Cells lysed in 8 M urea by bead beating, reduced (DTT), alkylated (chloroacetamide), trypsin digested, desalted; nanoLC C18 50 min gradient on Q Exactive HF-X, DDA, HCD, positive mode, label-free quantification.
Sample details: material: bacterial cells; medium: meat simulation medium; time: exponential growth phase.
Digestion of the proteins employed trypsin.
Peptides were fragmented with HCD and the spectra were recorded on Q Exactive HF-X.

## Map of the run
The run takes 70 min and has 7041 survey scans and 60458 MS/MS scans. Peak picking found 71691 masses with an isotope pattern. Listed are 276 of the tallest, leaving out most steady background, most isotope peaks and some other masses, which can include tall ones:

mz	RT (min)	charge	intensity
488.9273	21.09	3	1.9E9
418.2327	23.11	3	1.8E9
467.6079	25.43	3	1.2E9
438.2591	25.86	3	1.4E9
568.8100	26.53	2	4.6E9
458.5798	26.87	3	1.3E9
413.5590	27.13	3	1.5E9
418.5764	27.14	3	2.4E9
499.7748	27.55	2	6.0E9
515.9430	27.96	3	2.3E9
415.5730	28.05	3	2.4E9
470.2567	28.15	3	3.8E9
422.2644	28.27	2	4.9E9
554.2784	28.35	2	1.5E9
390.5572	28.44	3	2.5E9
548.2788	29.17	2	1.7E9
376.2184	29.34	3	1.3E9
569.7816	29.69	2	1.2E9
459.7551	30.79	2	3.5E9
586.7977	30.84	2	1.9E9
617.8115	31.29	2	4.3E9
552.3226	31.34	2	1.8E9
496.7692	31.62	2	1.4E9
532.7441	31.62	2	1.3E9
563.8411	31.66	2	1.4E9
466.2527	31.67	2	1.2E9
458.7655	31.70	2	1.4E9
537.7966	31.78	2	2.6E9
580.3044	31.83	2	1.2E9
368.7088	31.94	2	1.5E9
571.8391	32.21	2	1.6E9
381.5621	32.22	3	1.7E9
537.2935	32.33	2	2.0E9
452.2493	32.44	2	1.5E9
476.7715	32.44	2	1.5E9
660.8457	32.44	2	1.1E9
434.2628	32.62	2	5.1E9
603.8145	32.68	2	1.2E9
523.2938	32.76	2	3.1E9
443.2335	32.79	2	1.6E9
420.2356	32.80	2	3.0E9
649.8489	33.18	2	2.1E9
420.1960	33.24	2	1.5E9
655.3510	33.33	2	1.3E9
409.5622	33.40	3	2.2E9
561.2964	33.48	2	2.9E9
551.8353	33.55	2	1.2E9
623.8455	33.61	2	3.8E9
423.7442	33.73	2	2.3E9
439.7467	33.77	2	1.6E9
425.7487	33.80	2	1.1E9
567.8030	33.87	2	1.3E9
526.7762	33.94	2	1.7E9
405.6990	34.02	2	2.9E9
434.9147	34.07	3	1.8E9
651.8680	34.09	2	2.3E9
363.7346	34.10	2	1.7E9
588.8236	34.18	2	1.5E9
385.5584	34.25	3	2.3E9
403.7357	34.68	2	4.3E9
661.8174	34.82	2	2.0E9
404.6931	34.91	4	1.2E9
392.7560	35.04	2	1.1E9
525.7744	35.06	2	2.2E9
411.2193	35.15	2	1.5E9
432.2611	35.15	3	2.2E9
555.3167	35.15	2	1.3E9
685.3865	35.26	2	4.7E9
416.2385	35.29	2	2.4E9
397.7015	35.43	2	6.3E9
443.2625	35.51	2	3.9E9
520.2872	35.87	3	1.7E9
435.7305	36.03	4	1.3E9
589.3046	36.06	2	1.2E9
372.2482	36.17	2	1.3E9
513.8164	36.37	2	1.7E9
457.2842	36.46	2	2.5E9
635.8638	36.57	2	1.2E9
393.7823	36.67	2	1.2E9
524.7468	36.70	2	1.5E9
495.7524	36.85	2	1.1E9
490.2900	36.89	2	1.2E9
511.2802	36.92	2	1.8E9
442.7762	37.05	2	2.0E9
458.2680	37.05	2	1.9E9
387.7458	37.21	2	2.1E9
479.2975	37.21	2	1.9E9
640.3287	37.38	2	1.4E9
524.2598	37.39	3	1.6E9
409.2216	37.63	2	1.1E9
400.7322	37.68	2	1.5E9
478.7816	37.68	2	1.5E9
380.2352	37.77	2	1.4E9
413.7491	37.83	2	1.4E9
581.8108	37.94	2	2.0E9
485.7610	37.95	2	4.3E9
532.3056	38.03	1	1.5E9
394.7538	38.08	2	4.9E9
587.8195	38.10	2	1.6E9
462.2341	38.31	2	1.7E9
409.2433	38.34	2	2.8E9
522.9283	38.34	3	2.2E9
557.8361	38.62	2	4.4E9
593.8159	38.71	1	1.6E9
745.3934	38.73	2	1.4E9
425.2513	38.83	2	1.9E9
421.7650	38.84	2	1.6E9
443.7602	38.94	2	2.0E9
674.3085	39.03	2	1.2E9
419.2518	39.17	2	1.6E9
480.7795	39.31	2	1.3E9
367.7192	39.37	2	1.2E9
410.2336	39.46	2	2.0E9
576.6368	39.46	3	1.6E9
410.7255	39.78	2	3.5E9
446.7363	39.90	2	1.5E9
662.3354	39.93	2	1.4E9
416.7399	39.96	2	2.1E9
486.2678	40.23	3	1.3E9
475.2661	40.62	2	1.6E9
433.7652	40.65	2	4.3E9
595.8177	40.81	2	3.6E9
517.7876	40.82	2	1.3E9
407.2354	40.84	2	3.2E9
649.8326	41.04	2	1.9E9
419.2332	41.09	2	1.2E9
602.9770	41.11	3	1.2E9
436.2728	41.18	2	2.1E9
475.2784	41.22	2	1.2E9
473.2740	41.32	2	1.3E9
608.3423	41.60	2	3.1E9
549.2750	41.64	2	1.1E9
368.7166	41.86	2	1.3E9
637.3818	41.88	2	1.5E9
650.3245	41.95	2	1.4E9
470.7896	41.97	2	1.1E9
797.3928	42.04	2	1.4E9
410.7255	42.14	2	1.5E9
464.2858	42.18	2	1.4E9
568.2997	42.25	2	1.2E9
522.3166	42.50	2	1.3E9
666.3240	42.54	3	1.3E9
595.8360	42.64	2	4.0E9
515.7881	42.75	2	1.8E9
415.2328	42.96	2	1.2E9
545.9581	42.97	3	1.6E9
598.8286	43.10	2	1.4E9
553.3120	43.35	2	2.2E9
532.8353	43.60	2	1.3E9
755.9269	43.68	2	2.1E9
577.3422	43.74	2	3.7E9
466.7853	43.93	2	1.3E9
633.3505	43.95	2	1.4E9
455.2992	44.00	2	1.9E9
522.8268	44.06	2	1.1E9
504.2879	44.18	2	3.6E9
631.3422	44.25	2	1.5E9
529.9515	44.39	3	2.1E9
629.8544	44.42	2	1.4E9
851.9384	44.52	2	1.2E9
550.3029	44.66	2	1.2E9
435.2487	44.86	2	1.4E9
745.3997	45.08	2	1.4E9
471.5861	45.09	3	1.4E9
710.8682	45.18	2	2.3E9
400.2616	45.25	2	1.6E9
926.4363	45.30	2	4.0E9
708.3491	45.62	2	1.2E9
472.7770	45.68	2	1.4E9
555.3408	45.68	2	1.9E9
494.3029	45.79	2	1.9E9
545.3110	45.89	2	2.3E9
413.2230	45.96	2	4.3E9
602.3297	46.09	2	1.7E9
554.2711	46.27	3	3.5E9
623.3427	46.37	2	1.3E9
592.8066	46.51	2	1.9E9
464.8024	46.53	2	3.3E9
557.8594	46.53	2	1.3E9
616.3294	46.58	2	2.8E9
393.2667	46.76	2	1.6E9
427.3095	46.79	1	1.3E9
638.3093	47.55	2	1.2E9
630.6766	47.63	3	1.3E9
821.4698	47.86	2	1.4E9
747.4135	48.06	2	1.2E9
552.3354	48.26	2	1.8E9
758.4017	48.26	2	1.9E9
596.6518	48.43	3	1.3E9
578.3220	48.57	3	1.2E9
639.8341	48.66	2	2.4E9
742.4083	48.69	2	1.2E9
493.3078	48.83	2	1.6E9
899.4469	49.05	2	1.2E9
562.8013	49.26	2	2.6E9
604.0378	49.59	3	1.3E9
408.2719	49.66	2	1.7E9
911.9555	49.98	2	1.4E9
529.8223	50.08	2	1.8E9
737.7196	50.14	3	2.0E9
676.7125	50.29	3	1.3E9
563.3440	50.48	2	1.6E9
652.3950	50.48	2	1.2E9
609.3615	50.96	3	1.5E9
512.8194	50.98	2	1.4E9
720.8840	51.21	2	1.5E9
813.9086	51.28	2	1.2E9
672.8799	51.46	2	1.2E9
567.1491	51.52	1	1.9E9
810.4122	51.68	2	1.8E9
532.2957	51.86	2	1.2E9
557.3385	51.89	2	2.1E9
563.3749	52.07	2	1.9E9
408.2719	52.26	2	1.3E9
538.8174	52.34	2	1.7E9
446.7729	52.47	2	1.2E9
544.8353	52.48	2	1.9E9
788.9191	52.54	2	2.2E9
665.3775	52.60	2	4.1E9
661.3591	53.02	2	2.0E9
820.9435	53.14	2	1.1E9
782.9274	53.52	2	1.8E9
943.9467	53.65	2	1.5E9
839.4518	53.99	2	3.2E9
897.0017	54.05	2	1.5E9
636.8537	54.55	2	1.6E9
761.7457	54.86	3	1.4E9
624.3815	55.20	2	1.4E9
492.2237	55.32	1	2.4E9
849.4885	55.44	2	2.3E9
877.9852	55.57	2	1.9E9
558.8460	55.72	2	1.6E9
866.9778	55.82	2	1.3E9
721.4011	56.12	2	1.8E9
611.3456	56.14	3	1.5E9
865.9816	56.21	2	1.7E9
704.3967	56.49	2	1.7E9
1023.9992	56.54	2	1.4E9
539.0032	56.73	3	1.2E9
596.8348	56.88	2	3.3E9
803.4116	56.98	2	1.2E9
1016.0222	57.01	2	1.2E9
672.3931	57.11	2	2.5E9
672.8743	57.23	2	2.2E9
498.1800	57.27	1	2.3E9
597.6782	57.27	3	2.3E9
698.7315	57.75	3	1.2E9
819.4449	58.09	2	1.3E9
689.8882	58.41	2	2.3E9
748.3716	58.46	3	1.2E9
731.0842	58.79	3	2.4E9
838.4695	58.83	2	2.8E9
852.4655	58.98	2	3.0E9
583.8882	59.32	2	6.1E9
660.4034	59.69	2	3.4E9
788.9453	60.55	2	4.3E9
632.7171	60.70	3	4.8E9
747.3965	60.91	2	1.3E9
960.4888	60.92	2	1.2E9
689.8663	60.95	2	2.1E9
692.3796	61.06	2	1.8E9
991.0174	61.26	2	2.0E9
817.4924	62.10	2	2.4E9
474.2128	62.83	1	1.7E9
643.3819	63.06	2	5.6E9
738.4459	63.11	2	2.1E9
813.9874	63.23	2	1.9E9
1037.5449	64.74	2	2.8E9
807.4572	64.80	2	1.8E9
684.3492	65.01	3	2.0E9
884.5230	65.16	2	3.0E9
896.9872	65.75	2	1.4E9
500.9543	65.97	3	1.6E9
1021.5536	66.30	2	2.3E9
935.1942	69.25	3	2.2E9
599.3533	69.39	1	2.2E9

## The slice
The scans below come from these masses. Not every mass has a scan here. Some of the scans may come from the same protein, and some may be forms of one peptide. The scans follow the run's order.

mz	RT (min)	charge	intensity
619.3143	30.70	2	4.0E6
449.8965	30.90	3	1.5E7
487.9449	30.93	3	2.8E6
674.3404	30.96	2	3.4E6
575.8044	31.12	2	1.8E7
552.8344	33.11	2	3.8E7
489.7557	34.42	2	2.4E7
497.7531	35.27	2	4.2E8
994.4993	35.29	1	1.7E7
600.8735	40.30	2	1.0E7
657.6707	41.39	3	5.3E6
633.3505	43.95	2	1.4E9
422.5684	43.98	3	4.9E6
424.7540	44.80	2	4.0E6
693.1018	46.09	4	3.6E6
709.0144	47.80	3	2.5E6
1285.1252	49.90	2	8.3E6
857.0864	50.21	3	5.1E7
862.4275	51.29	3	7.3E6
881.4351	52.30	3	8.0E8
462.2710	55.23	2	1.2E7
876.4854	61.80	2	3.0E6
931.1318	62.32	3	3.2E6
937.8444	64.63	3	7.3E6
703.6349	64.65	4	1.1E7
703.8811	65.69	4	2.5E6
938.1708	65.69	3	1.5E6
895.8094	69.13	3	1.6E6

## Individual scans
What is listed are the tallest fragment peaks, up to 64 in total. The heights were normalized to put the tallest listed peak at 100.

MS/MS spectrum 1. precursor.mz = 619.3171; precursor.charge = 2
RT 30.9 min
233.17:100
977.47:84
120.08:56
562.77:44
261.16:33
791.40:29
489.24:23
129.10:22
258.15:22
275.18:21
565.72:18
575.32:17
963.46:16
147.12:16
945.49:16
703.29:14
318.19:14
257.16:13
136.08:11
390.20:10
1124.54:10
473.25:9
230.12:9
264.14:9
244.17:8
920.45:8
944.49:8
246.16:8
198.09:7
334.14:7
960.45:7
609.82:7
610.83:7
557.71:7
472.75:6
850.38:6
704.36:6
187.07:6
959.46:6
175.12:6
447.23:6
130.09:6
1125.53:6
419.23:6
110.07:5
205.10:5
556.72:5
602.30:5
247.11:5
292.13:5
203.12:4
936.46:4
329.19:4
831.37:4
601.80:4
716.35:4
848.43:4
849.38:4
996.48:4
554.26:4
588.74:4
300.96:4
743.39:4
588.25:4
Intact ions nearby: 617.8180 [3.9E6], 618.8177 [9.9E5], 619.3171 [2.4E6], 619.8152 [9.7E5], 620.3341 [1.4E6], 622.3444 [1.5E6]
Peak annotations: 233.17: a2; 977.47: y9; 120.08: imm F; 562.77: y10++; 261.16: b2; 791.40: y7; 489.24: y9++; 129.10: y1-H2O; 258.15: y2-NH3; 275.18: y2; 575.32: y5; 963.46: b9; 147.12: y1; 318.19: b3; 257.16: y2-H2O; 390.20: y3; 1124.54: y10; 920.45: y8; 334.14: int(FGE); 960.45: y9-NH3; 704.36: y6; 187.07: int(GE); 959.46: y9-H2O; 447.23: b4; 130.09: y1-NH3; 419.23: a4; 205.10: int(FG); 848.43: b8; 554.26: y10-NH3++
Matches:
  LFGESEGKDQK (confident, 99%)
Protein: Glucose-6-phosphate isomerase (pgi, A0A1D2LA04)

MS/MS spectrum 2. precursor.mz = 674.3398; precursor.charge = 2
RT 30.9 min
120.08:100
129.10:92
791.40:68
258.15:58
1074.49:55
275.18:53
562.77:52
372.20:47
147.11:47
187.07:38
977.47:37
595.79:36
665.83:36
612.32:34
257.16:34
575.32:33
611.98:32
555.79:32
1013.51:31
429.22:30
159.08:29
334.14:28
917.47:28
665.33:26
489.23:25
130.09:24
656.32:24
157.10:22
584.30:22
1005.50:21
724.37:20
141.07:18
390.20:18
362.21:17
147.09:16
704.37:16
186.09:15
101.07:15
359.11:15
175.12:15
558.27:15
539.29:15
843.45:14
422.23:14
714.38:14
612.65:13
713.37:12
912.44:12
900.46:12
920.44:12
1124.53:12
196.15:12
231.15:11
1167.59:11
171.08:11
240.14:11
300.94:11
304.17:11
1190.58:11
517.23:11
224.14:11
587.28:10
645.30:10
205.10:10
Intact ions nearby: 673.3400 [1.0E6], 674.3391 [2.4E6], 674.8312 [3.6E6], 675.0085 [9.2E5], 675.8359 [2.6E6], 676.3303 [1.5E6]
Peak annotations: nothing assigned
Matches: no peptide assigned

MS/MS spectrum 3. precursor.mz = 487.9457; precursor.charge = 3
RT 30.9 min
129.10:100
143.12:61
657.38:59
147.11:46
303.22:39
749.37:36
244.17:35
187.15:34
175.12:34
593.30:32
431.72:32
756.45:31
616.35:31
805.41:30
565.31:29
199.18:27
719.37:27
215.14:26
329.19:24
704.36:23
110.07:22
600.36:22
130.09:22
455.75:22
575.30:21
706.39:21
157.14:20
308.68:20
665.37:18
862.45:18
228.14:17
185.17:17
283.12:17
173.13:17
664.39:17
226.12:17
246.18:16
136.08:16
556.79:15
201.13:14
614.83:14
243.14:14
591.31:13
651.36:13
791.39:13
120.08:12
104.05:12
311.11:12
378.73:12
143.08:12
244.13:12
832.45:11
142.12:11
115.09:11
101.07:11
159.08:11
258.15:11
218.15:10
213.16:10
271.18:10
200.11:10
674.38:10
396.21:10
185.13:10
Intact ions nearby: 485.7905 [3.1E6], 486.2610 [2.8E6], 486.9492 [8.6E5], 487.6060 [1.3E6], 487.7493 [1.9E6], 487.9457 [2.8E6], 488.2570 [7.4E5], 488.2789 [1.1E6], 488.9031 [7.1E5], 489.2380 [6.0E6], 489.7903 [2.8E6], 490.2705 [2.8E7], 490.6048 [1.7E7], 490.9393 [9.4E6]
Peak annotations: 129.10: y1-H2O; 657.38: y6; 147.11: y1; 593.30: b5; 756.45: y7; 329.19: y6++; 600.36: y5; 130.09: y1-NH3; 706.39: b6; 226.12: b2-H2O; 136.08: imm Y; 378.73: y7++; 244.13: b2
Matches:
  DKYSVIVGPNNKK (confident, 99%)
Protein: Uncharacterized protein (BTBSAS_210002, A0A1D2KLT0)

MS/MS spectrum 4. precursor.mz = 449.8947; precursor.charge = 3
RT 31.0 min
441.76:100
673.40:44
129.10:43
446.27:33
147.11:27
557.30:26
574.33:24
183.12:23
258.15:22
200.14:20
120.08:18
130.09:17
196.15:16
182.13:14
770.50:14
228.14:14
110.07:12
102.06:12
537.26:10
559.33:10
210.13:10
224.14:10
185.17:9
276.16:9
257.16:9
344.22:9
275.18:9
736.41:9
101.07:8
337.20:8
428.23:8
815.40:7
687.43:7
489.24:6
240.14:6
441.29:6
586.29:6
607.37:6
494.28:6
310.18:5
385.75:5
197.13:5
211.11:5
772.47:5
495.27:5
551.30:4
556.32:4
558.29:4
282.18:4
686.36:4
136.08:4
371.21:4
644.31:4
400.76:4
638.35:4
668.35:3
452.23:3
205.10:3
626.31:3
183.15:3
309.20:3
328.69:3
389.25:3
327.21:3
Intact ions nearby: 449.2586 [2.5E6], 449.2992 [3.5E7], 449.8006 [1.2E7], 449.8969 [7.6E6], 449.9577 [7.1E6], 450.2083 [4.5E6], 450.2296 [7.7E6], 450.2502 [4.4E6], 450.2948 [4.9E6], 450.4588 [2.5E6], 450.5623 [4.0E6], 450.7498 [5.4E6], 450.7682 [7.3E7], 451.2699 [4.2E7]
Peak annotations: nothing assigned
Matches: no reliable match

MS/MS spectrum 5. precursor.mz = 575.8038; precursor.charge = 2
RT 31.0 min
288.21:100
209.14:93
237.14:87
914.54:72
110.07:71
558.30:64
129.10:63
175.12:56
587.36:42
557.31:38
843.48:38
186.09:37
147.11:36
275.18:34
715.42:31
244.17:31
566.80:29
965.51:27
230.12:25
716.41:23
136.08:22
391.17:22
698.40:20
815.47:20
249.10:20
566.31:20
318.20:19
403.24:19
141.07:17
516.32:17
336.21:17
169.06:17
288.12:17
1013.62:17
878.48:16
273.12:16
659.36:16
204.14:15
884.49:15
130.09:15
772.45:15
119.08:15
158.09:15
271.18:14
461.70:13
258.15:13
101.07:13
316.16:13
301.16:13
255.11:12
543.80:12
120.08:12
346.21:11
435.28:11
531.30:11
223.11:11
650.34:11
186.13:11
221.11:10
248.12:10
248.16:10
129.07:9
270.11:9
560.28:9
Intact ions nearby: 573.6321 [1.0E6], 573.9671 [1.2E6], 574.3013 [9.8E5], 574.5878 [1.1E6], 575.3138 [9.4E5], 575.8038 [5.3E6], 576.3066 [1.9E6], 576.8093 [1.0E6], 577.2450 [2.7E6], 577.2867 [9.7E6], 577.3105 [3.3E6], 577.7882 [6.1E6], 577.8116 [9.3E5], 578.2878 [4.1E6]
Peak annotations: 129.10: y1-H2O; 587.36: y6; 186.09: b2; 147.11: y1; 275.18: y3; 715.42: y7; 566.80: parent-H2O++; 965.51: y9; 136.08: imm Y; 698.40: y7-NH3; 403.24: y4; 516.32: y5; 169.06: b2-NH3; 878.48: y8; 273.12: b3; 204.14: y2; 130.09: y1-NH3; 158.09: a2; 258.15: y3-NH3; 101.07: imm Q; 255.11: b3-H2O; 186.13: y2-H2O
Matches:
  ANSYQALQAGK (confident, 99%)
Protein: Heptaprenyl diphosphate synthase (CNY62_09825, A0A291BZL3)

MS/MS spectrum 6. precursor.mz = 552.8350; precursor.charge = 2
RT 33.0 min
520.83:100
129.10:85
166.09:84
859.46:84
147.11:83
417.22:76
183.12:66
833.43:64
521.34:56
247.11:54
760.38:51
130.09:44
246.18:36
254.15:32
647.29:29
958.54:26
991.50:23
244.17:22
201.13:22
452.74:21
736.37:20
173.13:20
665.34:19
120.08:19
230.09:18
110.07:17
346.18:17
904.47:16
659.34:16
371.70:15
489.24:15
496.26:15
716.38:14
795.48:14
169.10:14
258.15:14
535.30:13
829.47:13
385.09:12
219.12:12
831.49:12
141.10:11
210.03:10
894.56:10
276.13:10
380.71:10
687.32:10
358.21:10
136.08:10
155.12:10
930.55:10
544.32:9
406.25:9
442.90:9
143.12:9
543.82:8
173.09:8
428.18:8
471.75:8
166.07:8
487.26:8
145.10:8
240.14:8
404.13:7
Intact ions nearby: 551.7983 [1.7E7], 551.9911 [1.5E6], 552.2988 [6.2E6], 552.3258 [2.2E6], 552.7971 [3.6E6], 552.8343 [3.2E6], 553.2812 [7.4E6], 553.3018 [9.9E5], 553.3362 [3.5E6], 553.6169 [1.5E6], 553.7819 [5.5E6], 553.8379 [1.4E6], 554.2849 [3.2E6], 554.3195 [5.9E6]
Peak annotations: 520.83: parent-CH4SO++; 129.10: y1-H2O; 859.46: b7; 147.11: y1; 130.09: y1-NH3; 246.18: y2; 958.54: b8; 659.34: b5; 371.70: b6-H2O++; 795.48: b7-CH4SO; 831.49: a7; 380.71: b6++; 930.55: y8-H2O; 544.32: parent-NH3++; 543.82: parent-H2O++
Matches:
  RILM[Oxidation]ETVVK (fairly confident, 95%)
Protein: Glucose-6-phosphate isomerase (pgi, A0A1D2LA04)
Probable second peptide in the scan: VM[Oxidation]VIC[Carbamidomethyl]ENPK, 2+, precursor 553.28. Ions: 244.17: y2; 247.11: b2; 346.18: b3; 358.21: y3; 487.26: y4; 647.29: y5

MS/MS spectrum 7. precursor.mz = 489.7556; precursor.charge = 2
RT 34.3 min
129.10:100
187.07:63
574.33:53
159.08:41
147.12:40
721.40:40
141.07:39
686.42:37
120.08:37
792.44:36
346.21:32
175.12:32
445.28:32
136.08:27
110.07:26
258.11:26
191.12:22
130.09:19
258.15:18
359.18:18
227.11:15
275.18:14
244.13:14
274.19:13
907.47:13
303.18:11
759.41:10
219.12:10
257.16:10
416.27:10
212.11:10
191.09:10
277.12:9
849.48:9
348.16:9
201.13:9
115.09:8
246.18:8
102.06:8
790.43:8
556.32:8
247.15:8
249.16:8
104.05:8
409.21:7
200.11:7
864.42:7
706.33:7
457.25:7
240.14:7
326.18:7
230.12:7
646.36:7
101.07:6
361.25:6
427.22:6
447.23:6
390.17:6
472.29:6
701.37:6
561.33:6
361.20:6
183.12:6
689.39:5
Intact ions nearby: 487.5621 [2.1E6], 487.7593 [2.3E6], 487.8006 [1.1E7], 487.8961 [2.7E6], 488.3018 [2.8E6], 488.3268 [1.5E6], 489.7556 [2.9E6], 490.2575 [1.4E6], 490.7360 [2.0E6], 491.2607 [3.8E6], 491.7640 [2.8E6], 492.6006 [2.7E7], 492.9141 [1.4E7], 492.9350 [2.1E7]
Peak annotations: 129.10: y1-H2O; 187.07: b2; 574.33: y5; 159.08: a2; 147.12: y1; 721.40: y6; 120.08: imm F; 792.44: y7; 346.21: y3; 445.28: y4; 258.11: b3; 191.12: int(AF-CO); 130.09: y1-NH3; 258.15: y2-NH3; 275.18: y2; 907.47: y8; 219.12: int(AF); 257.16: y2-H2O; 277.12: int(FE); 348.16: int(AFE); 102.06: imm E; 556.32: y5-H2O; 200.11: int(AQ); 230.12: a3; 101.07: imm Q; 447.23: int(AFEV); 361.20: y6++
Matches:
  ADAFEVAQK (confident, 99%)
Protein: Uncharacterized protein (BTBSAS_210002, A0A1D2KLT0)

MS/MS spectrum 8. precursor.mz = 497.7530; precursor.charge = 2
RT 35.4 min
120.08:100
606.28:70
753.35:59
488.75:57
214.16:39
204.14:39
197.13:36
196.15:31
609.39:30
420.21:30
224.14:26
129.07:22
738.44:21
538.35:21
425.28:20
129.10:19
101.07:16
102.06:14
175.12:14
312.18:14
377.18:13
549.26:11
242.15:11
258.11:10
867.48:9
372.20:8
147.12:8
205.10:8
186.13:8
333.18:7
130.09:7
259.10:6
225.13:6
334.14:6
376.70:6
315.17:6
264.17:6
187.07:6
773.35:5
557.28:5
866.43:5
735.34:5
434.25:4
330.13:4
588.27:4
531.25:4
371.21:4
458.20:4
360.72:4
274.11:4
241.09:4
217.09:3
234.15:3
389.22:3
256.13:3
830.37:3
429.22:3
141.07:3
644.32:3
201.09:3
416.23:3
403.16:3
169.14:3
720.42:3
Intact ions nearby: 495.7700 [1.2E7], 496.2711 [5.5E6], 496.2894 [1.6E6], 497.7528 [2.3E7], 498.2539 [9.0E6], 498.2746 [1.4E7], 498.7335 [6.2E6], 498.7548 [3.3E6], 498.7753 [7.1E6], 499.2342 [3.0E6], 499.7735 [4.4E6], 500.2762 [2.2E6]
Peak annotations: 120.08: imm F; 606.28: y6; 753.35: y7; 488.75: parent-H2O++; 214.16: a2; 204.14: y2; 420.21: y4; 224.14: b2-H2O; 129.10: y1-H2O; 101.07: a1; 102.06: imm E; 377.18: y7++; 549.26: y5; 242.15: b2; 372.20: b3-NH3; 147.12: y1; 205.10: int(FG); 186.13: y2-H2O; 333.18: y3; 130.09: y1-NH3; 225.13: b2-NH3; 334.14: int(FGE); 315.17: y3-H2O; 187.07: int(GE); 557.28: b5-H2O; 866.43: y8; 735.34: y7-H2O; 588.27: y6-H2O; 531.25: y5-H2O; 371.21: b3-H2O; 274.11: int(GES); 217.09: int(ES); 389.22: b3; 830.37: b8-H2O; 429.22: b4-NH3; 644.32: b6-H2O
Matches:
  QLFGESEGK (confident, 99%)
Protein: Glucose-6-phosphate isomerase (pgi, A0A1D2LA04)

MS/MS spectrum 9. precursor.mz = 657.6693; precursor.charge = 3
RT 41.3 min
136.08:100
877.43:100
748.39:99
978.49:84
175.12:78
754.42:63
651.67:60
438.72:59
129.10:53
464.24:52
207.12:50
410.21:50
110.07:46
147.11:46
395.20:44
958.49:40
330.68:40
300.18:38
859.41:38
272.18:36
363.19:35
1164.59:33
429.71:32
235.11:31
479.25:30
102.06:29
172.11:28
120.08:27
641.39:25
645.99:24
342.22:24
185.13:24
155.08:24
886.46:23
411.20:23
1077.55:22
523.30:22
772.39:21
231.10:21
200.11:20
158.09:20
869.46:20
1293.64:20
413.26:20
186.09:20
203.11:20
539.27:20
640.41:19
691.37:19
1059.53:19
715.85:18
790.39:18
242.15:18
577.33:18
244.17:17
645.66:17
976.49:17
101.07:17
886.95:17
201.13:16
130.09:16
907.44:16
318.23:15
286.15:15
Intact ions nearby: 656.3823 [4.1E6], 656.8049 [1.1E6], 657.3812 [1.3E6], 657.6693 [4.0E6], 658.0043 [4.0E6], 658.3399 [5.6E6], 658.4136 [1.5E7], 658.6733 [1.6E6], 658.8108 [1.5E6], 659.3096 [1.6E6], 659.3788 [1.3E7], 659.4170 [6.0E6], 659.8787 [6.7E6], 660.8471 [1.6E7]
Peak annotations: 877.43: y8; 748.39: y7; 978.49: y9; 651.67: parent-H2O+++; 438.72: b8-H2O++; 129.10: y1-H2O; 464.24: y4; 410.21: b4-H2O; 110.07: imm H; 147.11: y1; 395.20: b7-H2O++; 330.68: b6-H2O++; 363.19: y3; 1164.59: y11; 102.06: imm E; 172.11: a2; 185.13: int(AL); 886.46: y16++; 411.20: b4-NH3; 1077.55: y10; 523.30: b5-H2O; 772.39: y14++; 231.10: int(TE); 200.11: b2; 1293.64: y12; 203.11: int(TE-CO); 539.27: b10-NH3++; 691.37: y6; 715.85: y13++; 790.39: b7-NH3; 577.33: y5; 976.49: b9-NH3; 101.07: a1; 201.13: int(VT); 130.09: y1-NH3
Matches:
  QALDIHESVTEGNLTSEK (confident, 99%)
Protein: Heptaprenyl diphosphate synthase (CNY62_09825, A0A291BZL3)

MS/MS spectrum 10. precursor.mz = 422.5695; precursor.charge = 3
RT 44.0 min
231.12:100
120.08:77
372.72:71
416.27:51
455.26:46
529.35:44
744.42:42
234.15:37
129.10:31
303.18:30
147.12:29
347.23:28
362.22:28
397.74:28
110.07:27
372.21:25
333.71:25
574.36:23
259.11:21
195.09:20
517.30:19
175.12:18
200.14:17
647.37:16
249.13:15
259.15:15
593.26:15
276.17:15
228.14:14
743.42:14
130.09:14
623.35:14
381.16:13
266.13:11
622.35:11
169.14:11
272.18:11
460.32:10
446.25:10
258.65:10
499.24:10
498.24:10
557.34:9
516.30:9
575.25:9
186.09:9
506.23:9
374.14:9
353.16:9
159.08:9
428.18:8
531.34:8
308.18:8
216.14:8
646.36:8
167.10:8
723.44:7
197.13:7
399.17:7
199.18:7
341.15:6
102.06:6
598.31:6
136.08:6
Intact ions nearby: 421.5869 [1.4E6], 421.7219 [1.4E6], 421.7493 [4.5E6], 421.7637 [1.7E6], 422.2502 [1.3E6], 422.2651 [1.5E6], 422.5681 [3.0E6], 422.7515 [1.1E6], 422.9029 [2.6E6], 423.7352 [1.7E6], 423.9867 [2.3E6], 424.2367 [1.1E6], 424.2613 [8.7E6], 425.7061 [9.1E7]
Peak annotations: 120.08: imm F; 234.15: y2; 129.10: y1-H2O; 303.18: y8+++; 147.12: y1; 347.23: y3; 574.36: y5; 593.26: b5; 130.09: y1-NH3; 460.32: y4; 557.34: y5-NH3; 575.25: b5-H2O; 506.23: b4; 216.14: a2; 341.15: b3-H2O
Matches:
  DKDFSVNIISK (confident, 99%)
Protein: Glucose-6-phosphate isomerase (pgi, A0A1D2LA04)
Probable second peptide in the scan: VPDWVVK, 2+, precursor 421.75. Ions: 197.13: b2; 498.24: b4; 531.34: y4; 646.36: y5; 743.42: y6

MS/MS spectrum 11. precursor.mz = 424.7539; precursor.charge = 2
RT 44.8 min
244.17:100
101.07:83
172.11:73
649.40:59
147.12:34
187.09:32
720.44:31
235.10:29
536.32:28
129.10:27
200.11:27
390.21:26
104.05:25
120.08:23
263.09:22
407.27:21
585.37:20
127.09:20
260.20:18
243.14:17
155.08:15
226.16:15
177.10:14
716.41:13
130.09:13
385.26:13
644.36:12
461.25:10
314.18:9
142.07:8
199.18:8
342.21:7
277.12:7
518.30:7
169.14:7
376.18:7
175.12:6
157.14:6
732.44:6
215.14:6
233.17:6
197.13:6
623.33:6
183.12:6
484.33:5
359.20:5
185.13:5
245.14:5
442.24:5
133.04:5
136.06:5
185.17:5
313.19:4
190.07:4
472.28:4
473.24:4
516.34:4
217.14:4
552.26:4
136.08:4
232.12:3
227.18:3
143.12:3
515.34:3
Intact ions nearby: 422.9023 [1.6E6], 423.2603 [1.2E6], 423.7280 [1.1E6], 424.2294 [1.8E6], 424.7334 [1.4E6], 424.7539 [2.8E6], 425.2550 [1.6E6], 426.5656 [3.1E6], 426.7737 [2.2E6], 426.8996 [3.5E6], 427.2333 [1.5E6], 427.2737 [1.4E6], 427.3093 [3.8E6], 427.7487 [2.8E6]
Peak annotations: 101.07: a1; 172.11: a2; 649.40: y5; 147.12: y1; 720.44: y6; 536.32: y4; 129.10: y1-H2O; 200.11: b2; 390.21: int(IEF); 120.08: imm F; 407.27: y3; 260.20: y2; 243.14: int(IE); 130.09: y1-NH3; 461.25: int(AIEF); 314.18: int(AIE); 277.12: int(EF); 518.30: y4-H2O; 157.14: int(AI-CO); 215.14: int(IE-CO); 185.13: int(AI); 442.24: b4; 313.19: b3
Matches:
  [Carbamidomethyl]-AAIEFIK (fairly confident, 85%)
  anything else (doubtful, 15%)
Protein: Glucose-6-phosphate isomerase (pgi, A0A1D2LA04)

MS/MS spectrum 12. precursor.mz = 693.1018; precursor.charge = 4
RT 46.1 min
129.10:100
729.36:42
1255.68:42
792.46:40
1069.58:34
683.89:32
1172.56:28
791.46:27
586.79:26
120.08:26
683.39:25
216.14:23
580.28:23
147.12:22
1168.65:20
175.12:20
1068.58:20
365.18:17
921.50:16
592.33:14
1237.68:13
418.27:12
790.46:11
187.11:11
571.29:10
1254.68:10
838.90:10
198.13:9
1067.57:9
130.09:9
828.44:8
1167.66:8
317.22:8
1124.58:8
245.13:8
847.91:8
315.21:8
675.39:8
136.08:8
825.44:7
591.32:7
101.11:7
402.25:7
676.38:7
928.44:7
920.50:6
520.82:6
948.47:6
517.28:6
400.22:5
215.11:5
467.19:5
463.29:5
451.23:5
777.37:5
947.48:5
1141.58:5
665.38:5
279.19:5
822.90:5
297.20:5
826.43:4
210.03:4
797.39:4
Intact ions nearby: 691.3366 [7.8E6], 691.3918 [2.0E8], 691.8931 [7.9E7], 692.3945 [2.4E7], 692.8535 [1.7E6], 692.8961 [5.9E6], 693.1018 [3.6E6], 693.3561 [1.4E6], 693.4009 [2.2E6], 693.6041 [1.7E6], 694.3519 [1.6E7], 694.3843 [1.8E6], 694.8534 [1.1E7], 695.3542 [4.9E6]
Peak annotations: 729.36: y7; 120.08: imm F; 175.12: y1; 365.18: y7++; 838.90: b16-H2O++; 828.44: y8; 847.91: b16++; 136.08: imm Y; 101.11: imm K; 402.25: y4; 517.28: y5; 797.39: b15++
Matches:
  AKGALKTESDNEGYETFVVPDDIGGR with an M+1 precursor (tentative, 60%)
  anything else (tentative, 40%)
Protein: Glucose-6-phosphate isomerase (pgi, A0A1D2LA04), if the peptide is right

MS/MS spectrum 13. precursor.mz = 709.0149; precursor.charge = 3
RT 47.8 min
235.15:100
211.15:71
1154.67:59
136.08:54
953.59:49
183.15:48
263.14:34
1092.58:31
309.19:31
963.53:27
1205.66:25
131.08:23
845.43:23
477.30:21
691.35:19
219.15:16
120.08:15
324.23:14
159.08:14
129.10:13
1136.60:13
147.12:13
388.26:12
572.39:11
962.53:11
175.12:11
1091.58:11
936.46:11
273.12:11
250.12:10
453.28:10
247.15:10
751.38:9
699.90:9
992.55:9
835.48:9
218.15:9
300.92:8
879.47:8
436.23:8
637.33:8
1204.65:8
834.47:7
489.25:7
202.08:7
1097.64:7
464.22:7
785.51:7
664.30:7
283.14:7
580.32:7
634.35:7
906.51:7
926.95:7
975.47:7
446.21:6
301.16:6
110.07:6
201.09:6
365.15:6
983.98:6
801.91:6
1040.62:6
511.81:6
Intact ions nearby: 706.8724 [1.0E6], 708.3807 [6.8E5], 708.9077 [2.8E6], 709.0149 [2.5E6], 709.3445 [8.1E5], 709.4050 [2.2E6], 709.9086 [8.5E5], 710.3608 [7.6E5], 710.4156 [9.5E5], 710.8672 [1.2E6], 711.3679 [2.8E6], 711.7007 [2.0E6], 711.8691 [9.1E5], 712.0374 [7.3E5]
Peak annotations: 136.08: imm Y; 131.08: a2; 845.43: y15++; 159.08: b2; 1136.60: y10; 175.12: y1; 936.46: y8; 273.12: b3; 751.38: y6; 637.33: y11++; 489.25: y4; 926.95: y16++; 975.47: y17-NH3++; 110.07: imm H; 983.98: y17++; 801.91: y14++
Matches:
  SANYSTDLHSLGQYVQEGR (confident, 98%)
Protein: Glucose-6-phosphate isomerase (pgi, A0A1D2LA04)

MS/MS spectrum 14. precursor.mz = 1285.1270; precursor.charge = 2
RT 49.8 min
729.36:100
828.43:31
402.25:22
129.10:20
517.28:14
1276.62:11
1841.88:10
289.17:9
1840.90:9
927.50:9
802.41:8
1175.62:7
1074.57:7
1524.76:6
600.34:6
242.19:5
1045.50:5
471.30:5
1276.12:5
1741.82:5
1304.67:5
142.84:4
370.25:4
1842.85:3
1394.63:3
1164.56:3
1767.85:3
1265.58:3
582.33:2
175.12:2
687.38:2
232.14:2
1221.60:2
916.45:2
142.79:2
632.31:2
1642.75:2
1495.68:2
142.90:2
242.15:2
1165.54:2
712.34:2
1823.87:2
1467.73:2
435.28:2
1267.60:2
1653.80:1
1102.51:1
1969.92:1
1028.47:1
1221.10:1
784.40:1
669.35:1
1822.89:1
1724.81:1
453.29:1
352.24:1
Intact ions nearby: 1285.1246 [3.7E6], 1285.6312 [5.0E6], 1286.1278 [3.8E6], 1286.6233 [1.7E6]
Peak annotations: 729.36: y7; 828.43: y8; 402.25: y4; 517.28: y5; 1276.62: parent-NH3++; 289.17: y3; 1840.90: b17; 927.50: y9; 802.41: b8; 1175.62: y11; 1074.57: y10; 1524.76: y14; 600.34: b6; 242.19: int(LK); 1045.50: b10; 471.30: b5; 1276.12: parent-H2O++; 1741.82: b16; 1304.67: y12; 370.25: b4; 1394.63: b13; 1164.56: y21++; 1767.85: y16; 1265.58: b12; 582.33: b6-H2O; 175.12: y1; 687.38: b7; 232.14: y2; 1221.60: y22++ 13C; 916.45: b9; 632.31: y6; 1642.75: b15; 1495.68: b14; 242.15: b3; 712.34: y7-NH3; 1823.87: b17-NH3; 1467.73: y13; 1653.80: y15; 1102.51: b11; 1969.92: y18; 1028.47: b10-NH3; 1221.10: y22++; 784.40: b8-H2O; 453.29: b5-H2O; 352.24: b4-H2O
Matches:
  GALKTESDNEGYETFVVPDDIGGR (confident, 99%)
Protein: Glucose-6-phosphate isomerase (pgi, A0A1D2LA04)

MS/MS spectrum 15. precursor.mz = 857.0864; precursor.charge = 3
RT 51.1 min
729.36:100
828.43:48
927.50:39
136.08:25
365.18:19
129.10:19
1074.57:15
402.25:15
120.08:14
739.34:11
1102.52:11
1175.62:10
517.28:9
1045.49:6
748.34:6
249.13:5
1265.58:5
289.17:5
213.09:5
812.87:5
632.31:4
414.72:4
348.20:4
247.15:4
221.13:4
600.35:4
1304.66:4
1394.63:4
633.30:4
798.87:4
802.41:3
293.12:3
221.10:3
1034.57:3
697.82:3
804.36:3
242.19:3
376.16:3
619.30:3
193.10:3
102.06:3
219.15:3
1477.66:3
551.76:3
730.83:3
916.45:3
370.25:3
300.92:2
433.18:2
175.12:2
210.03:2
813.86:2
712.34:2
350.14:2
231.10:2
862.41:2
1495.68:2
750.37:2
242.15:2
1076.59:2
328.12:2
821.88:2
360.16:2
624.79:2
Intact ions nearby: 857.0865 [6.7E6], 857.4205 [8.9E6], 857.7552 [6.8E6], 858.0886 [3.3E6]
Same neutral mass as scan 14, at another charge. Recurring here: scan 14's y5, y6, y7, y8, y9, y10, y11 and y12.
Peak annotations: 729.36: y7; 828.43: y8; 927.50: y9; 136.08: imm Y; 365.18: y7++; 1074.57: y10; 402.25: y4; 120.08: imm F; 739.34: b14-H2O++; 1102.52: b11; 1175.62: y11; 517.28: y5; 1045.49: b10; 748.34: b14++; 249.13: int(TF); 1265.58: b12; 289.17: y3; 213.09: int(PD); 812.87: b15-H2O++; 632.31: y6; 414.72: y8++; 348.20: int(TFV); 247.15: int(FV); 221.13: int(TF-CO); 600.35: b6; 1304.66: y12; 1394.63: b13; 633.30: b12++; 802.41: b8; 293.12: int(YE); 221.10: int(GY); 697.82: b13++; 242.19: int(LK); 193.10: int(GY-CO); 102.06: imm E; 219.15: int(FV-CO); 1477.66: b14-H2O; 551.76: b11++; 916.45: b9; 370.25: b4; 175.12: y1; 712.34: y7-NH3; 350.14: int(EGY); 862.41: b16-H2O++; 1495.68: b14; 242.15: b3; 328.12: int(PDD); 821.88: b15++; 624.79: b12-NH3++
Matches:
  GALKTESDNEGYETFVVPDDIGGR (confident, 99%)
Protein: Glucose-6-phosphate isomerase (pgi, A0A1D2LA04)

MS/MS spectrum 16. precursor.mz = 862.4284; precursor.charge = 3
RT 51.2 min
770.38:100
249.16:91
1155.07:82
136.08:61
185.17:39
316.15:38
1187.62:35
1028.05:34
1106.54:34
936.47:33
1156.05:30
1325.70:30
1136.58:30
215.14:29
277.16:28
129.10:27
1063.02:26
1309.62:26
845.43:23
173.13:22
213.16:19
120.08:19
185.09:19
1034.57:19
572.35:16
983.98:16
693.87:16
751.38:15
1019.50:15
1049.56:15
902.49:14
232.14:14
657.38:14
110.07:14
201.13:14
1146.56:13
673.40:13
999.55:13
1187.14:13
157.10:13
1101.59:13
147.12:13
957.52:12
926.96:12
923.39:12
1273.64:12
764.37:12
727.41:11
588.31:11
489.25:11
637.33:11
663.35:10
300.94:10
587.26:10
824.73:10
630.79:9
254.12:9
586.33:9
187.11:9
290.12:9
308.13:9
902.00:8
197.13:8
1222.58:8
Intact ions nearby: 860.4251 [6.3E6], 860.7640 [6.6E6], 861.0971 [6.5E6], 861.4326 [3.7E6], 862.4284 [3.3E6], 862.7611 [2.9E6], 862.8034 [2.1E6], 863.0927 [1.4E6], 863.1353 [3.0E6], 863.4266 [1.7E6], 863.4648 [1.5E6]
Against scan 13, this peptide measures about 460.24 Da heavier. Recurring here: that scan's y4, y6, y8, y10, y11++, y15++, y16++ and y17++.
Peak annotations: 770.38: y21+++; 249.16: a2; 1155.07: y21++; 136.08: imm Y; 1106.54: y20++; 936.47: y8; 1136.58: y10; 277.16: b2; 1063.02: y19++; 845.43: y15++; 983.98: y17++; 693.87: y12++; 751.38: y6; 1019.50: y18++; 1049.56: y9; 232.14: y2; 110.07: imm H; 1146.56: y21-NH3++; 926.96: y16++; 1273.64: y11; 588.31: y5; 489.25: y4; 637.33: y11++; 824.73: y22+++
Matches:
  IYPSSANYSTDLHSLGQYVQEGR (confident, 99%)
Protein: Glucose-6-phosphate isomerase (pgi, A0A1D2LA04)

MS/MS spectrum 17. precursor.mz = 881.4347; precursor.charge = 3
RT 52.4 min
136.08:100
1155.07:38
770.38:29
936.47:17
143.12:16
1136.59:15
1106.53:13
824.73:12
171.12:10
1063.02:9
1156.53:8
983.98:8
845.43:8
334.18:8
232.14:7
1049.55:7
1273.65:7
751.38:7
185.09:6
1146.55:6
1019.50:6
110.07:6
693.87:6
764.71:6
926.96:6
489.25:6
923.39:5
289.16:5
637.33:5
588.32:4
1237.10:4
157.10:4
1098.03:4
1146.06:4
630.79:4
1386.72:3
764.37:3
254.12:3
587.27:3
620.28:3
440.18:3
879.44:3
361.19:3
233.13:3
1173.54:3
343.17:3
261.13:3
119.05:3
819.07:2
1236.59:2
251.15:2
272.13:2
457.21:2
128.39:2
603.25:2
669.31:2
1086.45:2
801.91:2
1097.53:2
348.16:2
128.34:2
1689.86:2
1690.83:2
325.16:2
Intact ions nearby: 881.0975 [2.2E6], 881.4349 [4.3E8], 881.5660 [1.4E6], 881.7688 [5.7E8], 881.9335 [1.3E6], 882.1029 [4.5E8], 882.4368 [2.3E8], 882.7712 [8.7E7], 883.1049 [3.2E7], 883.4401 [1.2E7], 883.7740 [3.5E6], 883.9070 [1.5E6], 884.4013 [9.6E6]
Relative to scan 16, this peptide measures about 57.02 Da heavier. The peaks in common include scan 16's y16++, y17++, y18++, y19++, y20++, y21++, y21+++ and y22+++. Shifted by that mass: that scan's b2 to 334.18 (b3 here).
Peak annotations: 136.08: imm Y; 1155.07: y21++; 770.38: y21+++; 936.47: y8; 143.12: a2; 1136.59: y10; 1106.53: y20++; 824.73: y22+++; 171.12: b2; 1063.02: y19++; 983.98: y17++; 845.43: y15++; 334.18: b3; 232.14: y2; 1049.55: y9; 1273.65: y11; 751.38: y6; 185.09: int(PS); 1146.55: y21-NH3++; 1019.50: y18++; 110.07: imm H; 693.87: y12++; 926.96: y16++; 489.25: y4; 637.33: y11++; 588.32: y5; 1237.10: y22++ 13C; 157.10: int(PS-CO); 1098.03: y20-NH3++; 1146.06: y21-H2O++; 1386.72: y12; 254.12: int(PSS-H2O); 620.28: int(PSSANY); 879.44: y7; 361.19: y3; 233.13: int(YP-CO); 343.17: int(PSSA); 261.13: int(YP); 1236.59: y22++; 251.15: int(LH); 272.13: int(PSS); 457.21: int(PSSAN); 801.91: y14++; 1097.53: y20-H2O++; 348.16: int(YPS); 1689.86: y15
Matches:
  GIYPSSANYSTDLHSLGQYVQEGR (confident, 99%)
Protein: Glucose-6-phosphate isomerase (pgi, A0A1D2LA04)

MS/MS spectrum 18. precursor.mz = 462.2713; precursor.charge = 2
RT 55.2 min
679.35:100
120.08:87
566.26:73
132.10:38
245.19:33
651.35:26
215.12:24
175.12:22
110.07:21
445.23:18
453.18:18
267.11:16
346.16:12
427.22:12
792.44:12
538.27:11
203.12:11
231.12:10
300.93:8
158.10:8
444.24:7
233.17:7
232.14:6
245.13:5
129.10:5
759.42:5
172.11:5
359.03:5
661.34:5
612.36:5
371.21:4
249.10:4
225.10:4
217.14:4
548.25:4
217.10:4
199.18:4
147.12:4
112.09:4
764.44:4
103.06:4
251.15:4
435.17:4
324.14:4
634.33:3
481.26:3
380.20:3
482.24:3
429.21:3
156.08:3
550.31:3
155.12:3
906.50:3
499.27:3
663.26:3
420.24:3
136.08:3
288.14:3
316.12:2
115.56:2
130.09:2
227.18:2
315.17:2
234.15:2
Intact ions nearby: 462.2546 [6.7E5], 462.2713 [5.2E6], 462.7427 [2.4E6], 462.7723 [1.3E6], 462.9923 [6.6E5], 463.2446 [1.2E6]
Peak annotations: 679.35: b6; 566.26: b5; 132.10: y1; 245.19: y2; 651.35: a6; 110.07: imm H; 453.18: b4; 267.11: b2; 792.44: b7; 538.27: a5; 661.34: b6-H2O; 249.10: b2-H2O; 548.25: b5-H2O; 764.44: a7; 435.17: b4-H2O; 324.14: b3; 429.21: int(EGEL); 316.12: int(EGE); 227.18: y2-H2O
Matches:
  HEGELIIL (confident, 99%)
Protein: Heptaprenyl diphosphate synthase (CNY62_09825, A0A291BZL3)

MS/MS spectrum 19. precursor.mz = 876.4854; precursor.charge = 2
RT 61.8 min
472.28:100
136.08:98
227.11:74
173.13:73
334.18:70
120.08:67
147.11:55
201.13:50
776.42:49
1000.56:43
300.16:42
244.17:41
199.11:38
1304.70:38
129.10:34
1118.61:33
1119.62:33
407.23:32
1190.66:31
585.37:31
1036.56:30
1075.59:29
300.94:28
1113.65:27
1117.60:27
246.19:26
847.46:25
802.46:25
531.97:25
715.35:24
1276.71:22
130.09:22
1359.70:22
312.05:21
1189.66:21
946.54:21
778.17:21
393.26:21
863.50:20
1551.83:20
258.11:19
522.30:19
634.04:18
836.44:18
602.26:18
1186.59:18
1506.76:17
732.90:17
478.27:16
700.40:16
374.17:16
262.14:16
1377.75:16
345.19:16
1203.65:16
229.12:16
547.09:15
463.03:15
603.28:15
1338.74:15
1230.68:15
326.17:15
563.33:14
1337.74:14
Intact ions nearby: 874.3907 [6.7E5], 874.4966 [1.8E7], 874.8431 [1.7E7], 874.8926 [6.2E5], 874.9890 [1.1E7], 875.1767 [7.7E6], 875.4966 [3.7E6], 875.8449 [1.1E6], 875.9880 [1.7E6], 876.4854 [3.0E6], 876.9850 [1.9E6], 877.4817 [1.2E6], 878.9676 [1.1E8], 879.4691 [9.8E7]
Peak annotations: 136.08: imm Y; 173.13: a2; 120.08: imm F; 147.11: y1; 201.13: b2; 776.42: y13++; 1000.56: y8; 129.10: y1-H2O; 1113.65: y9; 246.19: y2; 1276.71: y10; 130.09: y1-NH3; 1359.70: b12; 393.26: y3; 863.50: y7; 1551.83: y13; 522.30: y4; 1506.76: b13; 732.90: y12++; 1377.75: y11
Matches:
  SISSTYLHDLIEFVK (fairly confident, 90%)
Protein: Glucose-6-phosphate isomerase (pgi, A0A1D2LA04)

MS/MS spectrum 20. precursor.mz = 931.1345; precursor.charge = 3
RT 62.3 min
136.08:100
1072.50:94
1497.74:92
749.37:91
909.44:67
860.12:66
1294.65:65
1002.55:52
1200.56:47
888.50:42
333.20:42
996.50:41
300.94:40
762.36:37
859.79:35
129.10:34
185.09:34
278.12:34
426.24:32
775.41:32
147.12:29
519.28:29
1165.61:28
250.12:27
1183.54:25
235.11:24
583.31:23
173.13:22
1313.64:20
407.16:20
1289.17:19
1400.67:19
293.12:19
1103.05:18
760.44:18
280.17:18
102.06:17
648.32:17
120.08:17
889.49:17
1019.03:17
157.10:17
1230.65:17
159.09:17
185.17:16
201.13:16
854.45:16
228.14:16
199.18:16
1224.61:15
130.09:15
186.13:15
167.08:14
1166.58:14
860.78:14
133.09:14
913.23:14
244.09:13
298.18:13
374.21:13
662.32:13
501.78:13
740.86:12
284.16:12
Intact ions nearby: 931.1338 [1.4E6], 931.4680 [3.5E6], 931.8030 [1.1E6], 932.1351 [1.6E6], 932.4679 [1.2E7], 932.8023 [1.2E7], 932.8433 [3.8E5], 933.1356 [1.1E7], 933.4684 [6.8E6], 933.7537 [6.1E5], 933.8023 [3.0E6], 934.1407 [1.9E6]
Peak annotations: 136.08: imm Y; 1072.50: y7; 1497.74: y11; 749.37: y11++; 909.44: y6; 1294.65: b11; 1002.55: b9; 1200.56: y8; 888.50: b8; 333.20: y2; 762.36: y5; 129.10: y1-H2O; 185.09: int(PS); 278.12: int(NY); 426.24: int(PSLQ); 775.41: b7; 147.12: y1; 519.28: y3; 1165.61: b10; 250.12: int(NY-CO); 1183.54: y8-NH3; 583.31: b10++; 173.13: int(TV-CO); 1313.64: y9; 407.16: int(NYE); 1400.67: y10; 293.12: int(YE); 280.17: int(PSL-H2O); 102.06: imm E; 648.32: y4; 120.08: imm F; 157.10: int(PS-CO); 1230.65: b11-CH4SO; 159.09: imm W; 201.13: int(TV); 228.14: int(IN); 130.09: y1-NH3; 186.13: b2; 167.08: int(PS-H2O); 244.09: int(NE); 298.18: int(PSL); 374.21: int(M[Oxidation]LI); 662.32: b6; 501.78: b9++; 740.86: y11-NH3++
Matches:
  GKTVEM[Oxidation]LINYEPSLQYFNEWWK (confident, 99%)
Protein: Glucose-6-phosphate isomerase (pgi, A0A1D2LA04)

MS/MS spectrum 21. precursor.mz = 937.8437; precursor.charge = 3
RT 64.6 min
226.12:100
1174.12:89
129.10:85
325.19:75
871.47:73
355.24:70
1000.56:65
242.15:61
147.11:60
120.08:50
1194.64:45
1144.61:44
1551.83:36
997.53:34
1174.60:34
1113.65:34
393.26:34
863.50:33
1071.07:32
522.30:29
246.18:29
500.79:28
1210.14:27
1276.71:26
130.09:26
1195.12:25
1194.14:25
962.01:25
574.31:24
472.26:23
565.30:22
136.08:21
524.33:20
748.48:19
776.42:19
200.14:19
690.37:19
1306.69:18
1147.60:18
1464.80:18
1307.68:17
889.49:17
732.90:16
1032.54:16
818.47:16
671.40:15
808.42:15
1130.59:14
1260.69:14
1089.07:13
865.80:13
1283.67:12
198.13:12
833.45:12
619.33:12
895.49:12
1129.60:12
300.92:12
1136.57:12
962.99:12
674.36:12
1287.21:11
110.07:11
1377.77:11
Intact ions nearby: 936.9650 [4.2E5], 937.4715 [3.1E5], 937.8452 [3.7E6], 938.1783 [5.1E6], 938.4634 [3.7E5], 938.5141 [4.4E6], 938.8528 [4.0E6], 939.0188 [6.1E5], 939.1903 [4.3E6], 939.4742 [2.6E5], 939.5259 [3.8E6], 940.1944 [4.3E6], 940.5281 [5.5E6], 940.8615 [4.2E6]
Compared with scan 19, the neutral mass is about 1059.55 Da heavier. Recurring here: that scan's y7, y8, y9, y10, y11, y12++, y13 and y13++. Shifted by that mass: that scan's b2 to 1260.69 (b12 here).
Peak annotations: 226.12: int(PQ); 129.10: y1-H2O; 325.19: int(PQV); 871.47: y23+++; 1000.56: y8; 147.11: y1; 120.08: imm F; 1194.64: y21++ 13C; 1144.61: y20++; 1551.83: y13; 997.53: y18++; 1113.65: y9; 393.26: y3; 863.50: y7; 1071.07: y19++; 522.30: y4; 246.18: y2; 500.79: y8++; 1210.14: b22++; 1276.71: y10; 130.09: y1-NH3; 1194.14: y21++; 962.01: y17++; 574.31: b11++; 472.26: int(PQVF); 565.30: b11-H2O++; 136.08: imm Y; 524.33: b5; 748.48: y6; 776.42: y13++; 200.14: b2; 690.37: int(PQVFFA); 1306.69: y23++; 1147.60: b11; 1464.80: y12; 732.90: y12++; 818.47: b7; 671.40: b6; 1130.59: b11-H2O 13C; 1260.69: b12; 1089.07: b20++; 1283.67: b23++; 198.13: int(PQ-CO); 619.33: int(PQVFF); 1129.60: b11-H2O; 674.36: b13++; 110.07: imm H; 1377.77: y11
Matches:
  KAPQVFFAGNSISSTYLHDLIEFVK (confident, 99%)
Protein: Glucose-6-phosphate isomerase (pgi, A0A1D2LA04)

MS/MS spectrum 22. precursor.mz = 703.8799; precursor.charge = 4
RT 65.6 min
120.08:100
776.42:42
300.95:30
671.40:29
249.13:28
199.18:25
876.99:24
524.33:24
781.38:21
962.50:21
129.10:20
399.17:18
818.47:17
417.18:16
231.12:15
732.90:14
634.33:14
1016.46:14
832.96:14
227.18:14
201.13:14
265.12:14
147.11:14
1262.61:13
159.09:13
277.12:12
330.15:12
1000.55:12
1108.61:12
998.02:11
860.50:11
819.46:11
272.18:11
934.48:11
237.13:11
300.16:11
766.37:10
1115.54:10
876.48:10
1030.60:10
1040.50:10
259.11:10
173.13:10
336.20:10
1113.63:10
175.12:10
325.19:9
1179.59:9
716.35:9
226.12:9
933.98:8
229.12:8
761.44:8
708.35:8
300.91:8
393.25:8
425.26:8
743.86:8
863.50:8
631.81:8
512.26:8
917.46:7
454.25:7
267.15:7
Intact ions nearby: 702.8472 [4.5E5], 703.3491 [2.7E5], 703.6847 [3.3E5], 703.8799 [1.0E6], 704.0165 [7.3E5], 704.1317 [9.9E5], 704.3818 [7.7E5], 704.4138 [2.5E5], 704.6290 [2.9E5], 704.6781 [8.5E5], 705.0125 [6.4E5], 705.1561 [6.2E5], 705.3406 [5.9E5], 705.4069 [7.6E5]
Relative to scan 21, this peptide measures about 0.98 Da heavier. Recurring here: that scan's b7, y1, y3, y7, y8, y9, y12++ and y13++. Moved by the same mass, divided by the ion's charge: scan 21's y17++ to 962.50, y18++ to 998.02.
Peak annotations: 120.08: imm F; 776.42: y13++; 671.40: b6; 524.33: b5; 962.50: y17++; 129.10: y1-H2O; 818.47: b7; 732.90: y12++; 832.96: y14++; 147.11: y1; 1000.55: y8; 998.02: y18++; 934.48: y16++ 13C; 876.48: y15++; 336.20: b6++; 1113.63: y9; 325.19: int(PQV); 933.98: y16++; 393.25: y3; 425.26: b4; 863.50: y7
Matches:
  KAPQVFFAGN[Deamidated]SISSTYLHDLIEFVK (confident, 98%)
Protein: Glucose-6-phosphate isomerase (pgi, A0A1D2LA04)

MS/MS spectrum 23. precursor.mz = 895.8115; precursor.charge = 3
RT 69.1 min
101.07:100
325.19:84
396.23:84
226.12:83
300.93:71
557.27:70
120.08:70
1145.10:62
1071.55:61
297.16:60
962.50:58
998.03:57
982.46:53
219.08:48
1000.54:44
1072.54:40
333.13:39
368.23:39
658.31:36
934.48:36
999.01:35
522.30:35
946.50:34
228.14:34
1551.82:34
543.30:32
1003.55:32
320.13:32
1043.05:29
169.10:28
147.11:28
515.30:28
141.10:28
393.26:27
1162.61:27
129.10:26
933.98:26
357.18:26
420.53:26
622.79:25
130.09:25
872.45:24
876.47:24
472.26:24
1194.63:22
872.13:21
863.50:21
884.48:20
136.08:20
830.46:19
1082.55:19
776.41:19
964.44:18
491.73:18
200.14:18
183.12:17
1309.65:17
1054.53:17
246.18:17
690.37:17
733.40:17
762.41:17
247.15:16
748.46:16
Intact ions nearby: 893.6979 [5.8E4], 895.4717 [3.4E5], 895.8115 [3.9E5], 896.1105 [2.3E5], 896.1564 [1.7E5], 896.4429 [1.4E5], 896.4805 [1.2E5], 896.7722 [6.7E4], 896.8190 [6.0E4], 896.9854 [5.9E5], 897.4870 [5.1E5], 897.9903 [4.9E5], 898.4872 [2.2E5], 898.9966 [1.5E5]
Peak annotations: 101.07: imm Q; 325.19: int(PQV); 396.23: b4; 120.08: imm F; 1145.10: y20++; 1071.55: y19++; 297.16: b3; 962.50: y17++; 998.03: y18++; 368.23: a4; 934.48: y16++ 13C; 522.30: y4; 1551.82: y13; 543.30: b5; 169.10: b2; 147.11: y1; 515.30: a5; 141.10: a2; 393.26: y3; 129.10: y1-H2O; 933.98: y16++; 130.09: y1-NH3; 876.47: y15++; 472.26: int(PQVF); 1194.63: y21++; 863.50: y7; 136.08: imm Y; 776.41: y13++; 246.18: y2; 690.37: b6; 748.46: y6
Matches:
  APQVFFAGN[Deamidated]SISSTYLHDLIEFVK with an M+1 precursor (fairly confident, 90%)
Protein: Glucose-6-phosphate isomerase (pgi, A0A1D2LA04)

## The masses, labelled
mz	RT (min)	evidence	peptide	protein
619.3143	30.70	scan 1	LFGESEGKDQK	pgi
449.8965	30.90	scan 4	not assigned	-
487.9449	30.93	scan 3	DKYSVIVGPNNKK	Uncharacterized protein (A0A1D2KLT0)
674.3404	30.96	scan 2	not assigned	-
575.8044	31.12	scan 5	ANSYQALQAGK	Heptaprenyl diphosphate synthase (A0A291BZL3)
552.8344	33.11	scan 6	RILM[Oxidation]ETVVK	pgi
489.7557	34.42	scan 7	ADAFEVAQK	Uncharacterized protein (A0A1D2KLT0)
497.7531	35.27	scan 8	QLFGESEGK	pgi
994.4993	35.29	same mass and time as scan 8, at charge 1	QLFGESEGK	pgi
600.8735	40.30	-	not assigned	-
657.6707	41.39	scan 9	QALDIHESVTEGNLTSEK	Heptaprenyl diphosphate synthase (A0A291BZL3)
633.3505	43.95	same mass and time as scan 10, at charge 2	DKDFSVNIISK	pgi
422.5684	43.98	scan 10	DKDFSVNIISK	pgi
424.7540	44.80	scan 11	[Carbamidomethyl]-AAIEFIK	pgi
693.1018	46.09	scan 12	AKGALKTESDNEGYETFVVPDDIGGR with an M+1 precursor (uncertain)	pgi, if the peptide is right
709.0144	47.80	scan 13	SANYSTDLHSLGQYVQEGR	pgi
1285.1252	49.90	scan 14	GALKTESDNEGYETFVVPDDIGGR	pgi
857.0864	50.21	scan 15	GALKTESDNEGYETFVVPDDIGGR	pgi
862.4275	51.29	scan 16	IYPSSANYSTDLHSLGQYVQEGR	pgi
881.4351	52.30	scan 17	GIYPSSANYSTDLHSLGQYVQEGR	pgi
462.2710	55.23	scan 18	HEGELIIL	Heptaprenyl diphosphate synthase (A0A291BZL3)
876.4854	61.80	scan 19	SISSTYLHDLIEFVK	pgi
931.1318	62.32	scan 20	GKTVEM[Oxidation]LINYEPSLQYFNEWWK	pgi
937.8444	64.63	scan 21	KAPQVFFAGNSISSTYLHDLIEFVK	pgi
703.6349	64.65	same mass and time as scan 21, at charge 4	KAPQVFFAGNSISSTYLHDLIEFVK	pgi
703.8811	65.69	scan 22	KAPQVFFAGN[Deamidated]SISSTYLHDLIEFVK	pgi
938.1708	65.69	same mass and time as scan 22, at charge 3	KAPQVFFAGN[Deamidated]SISSTYLHDLIEFVK	pgi
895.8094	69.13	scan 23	APQVFFAGN[Deamidated]SISSTYLHDLIEFVK with an M+1 precursor	pgi

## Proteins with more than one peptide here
- Scans 1, 6, 8, 10, 11, 13, 14, 15, 16, 17, 19, 20, 21, 22 and 23: 13 peptides of Glucose-6-phosphate isomerase (pgi, A0A1D2LA04). These scans cover residues 90-96, 109-144, 184-207 and 264-330 of its 450 residues. Scan 12 may belong here too.
- Scans 3 and 7: 2 peptides of Uncharacterized protein (BTBSAS_210002, A0A1D2KLT0). These scans cover residues 55-63 and 81-93 of its 183 residues.
- Scans 5, 9 and 18: 3 peptides of Heptaprenyl diphosphate synthase (CNY62_09825, A0A291BZL3). These scans cover residues 74-91, 138-148 and 242-249 of its 249 residues.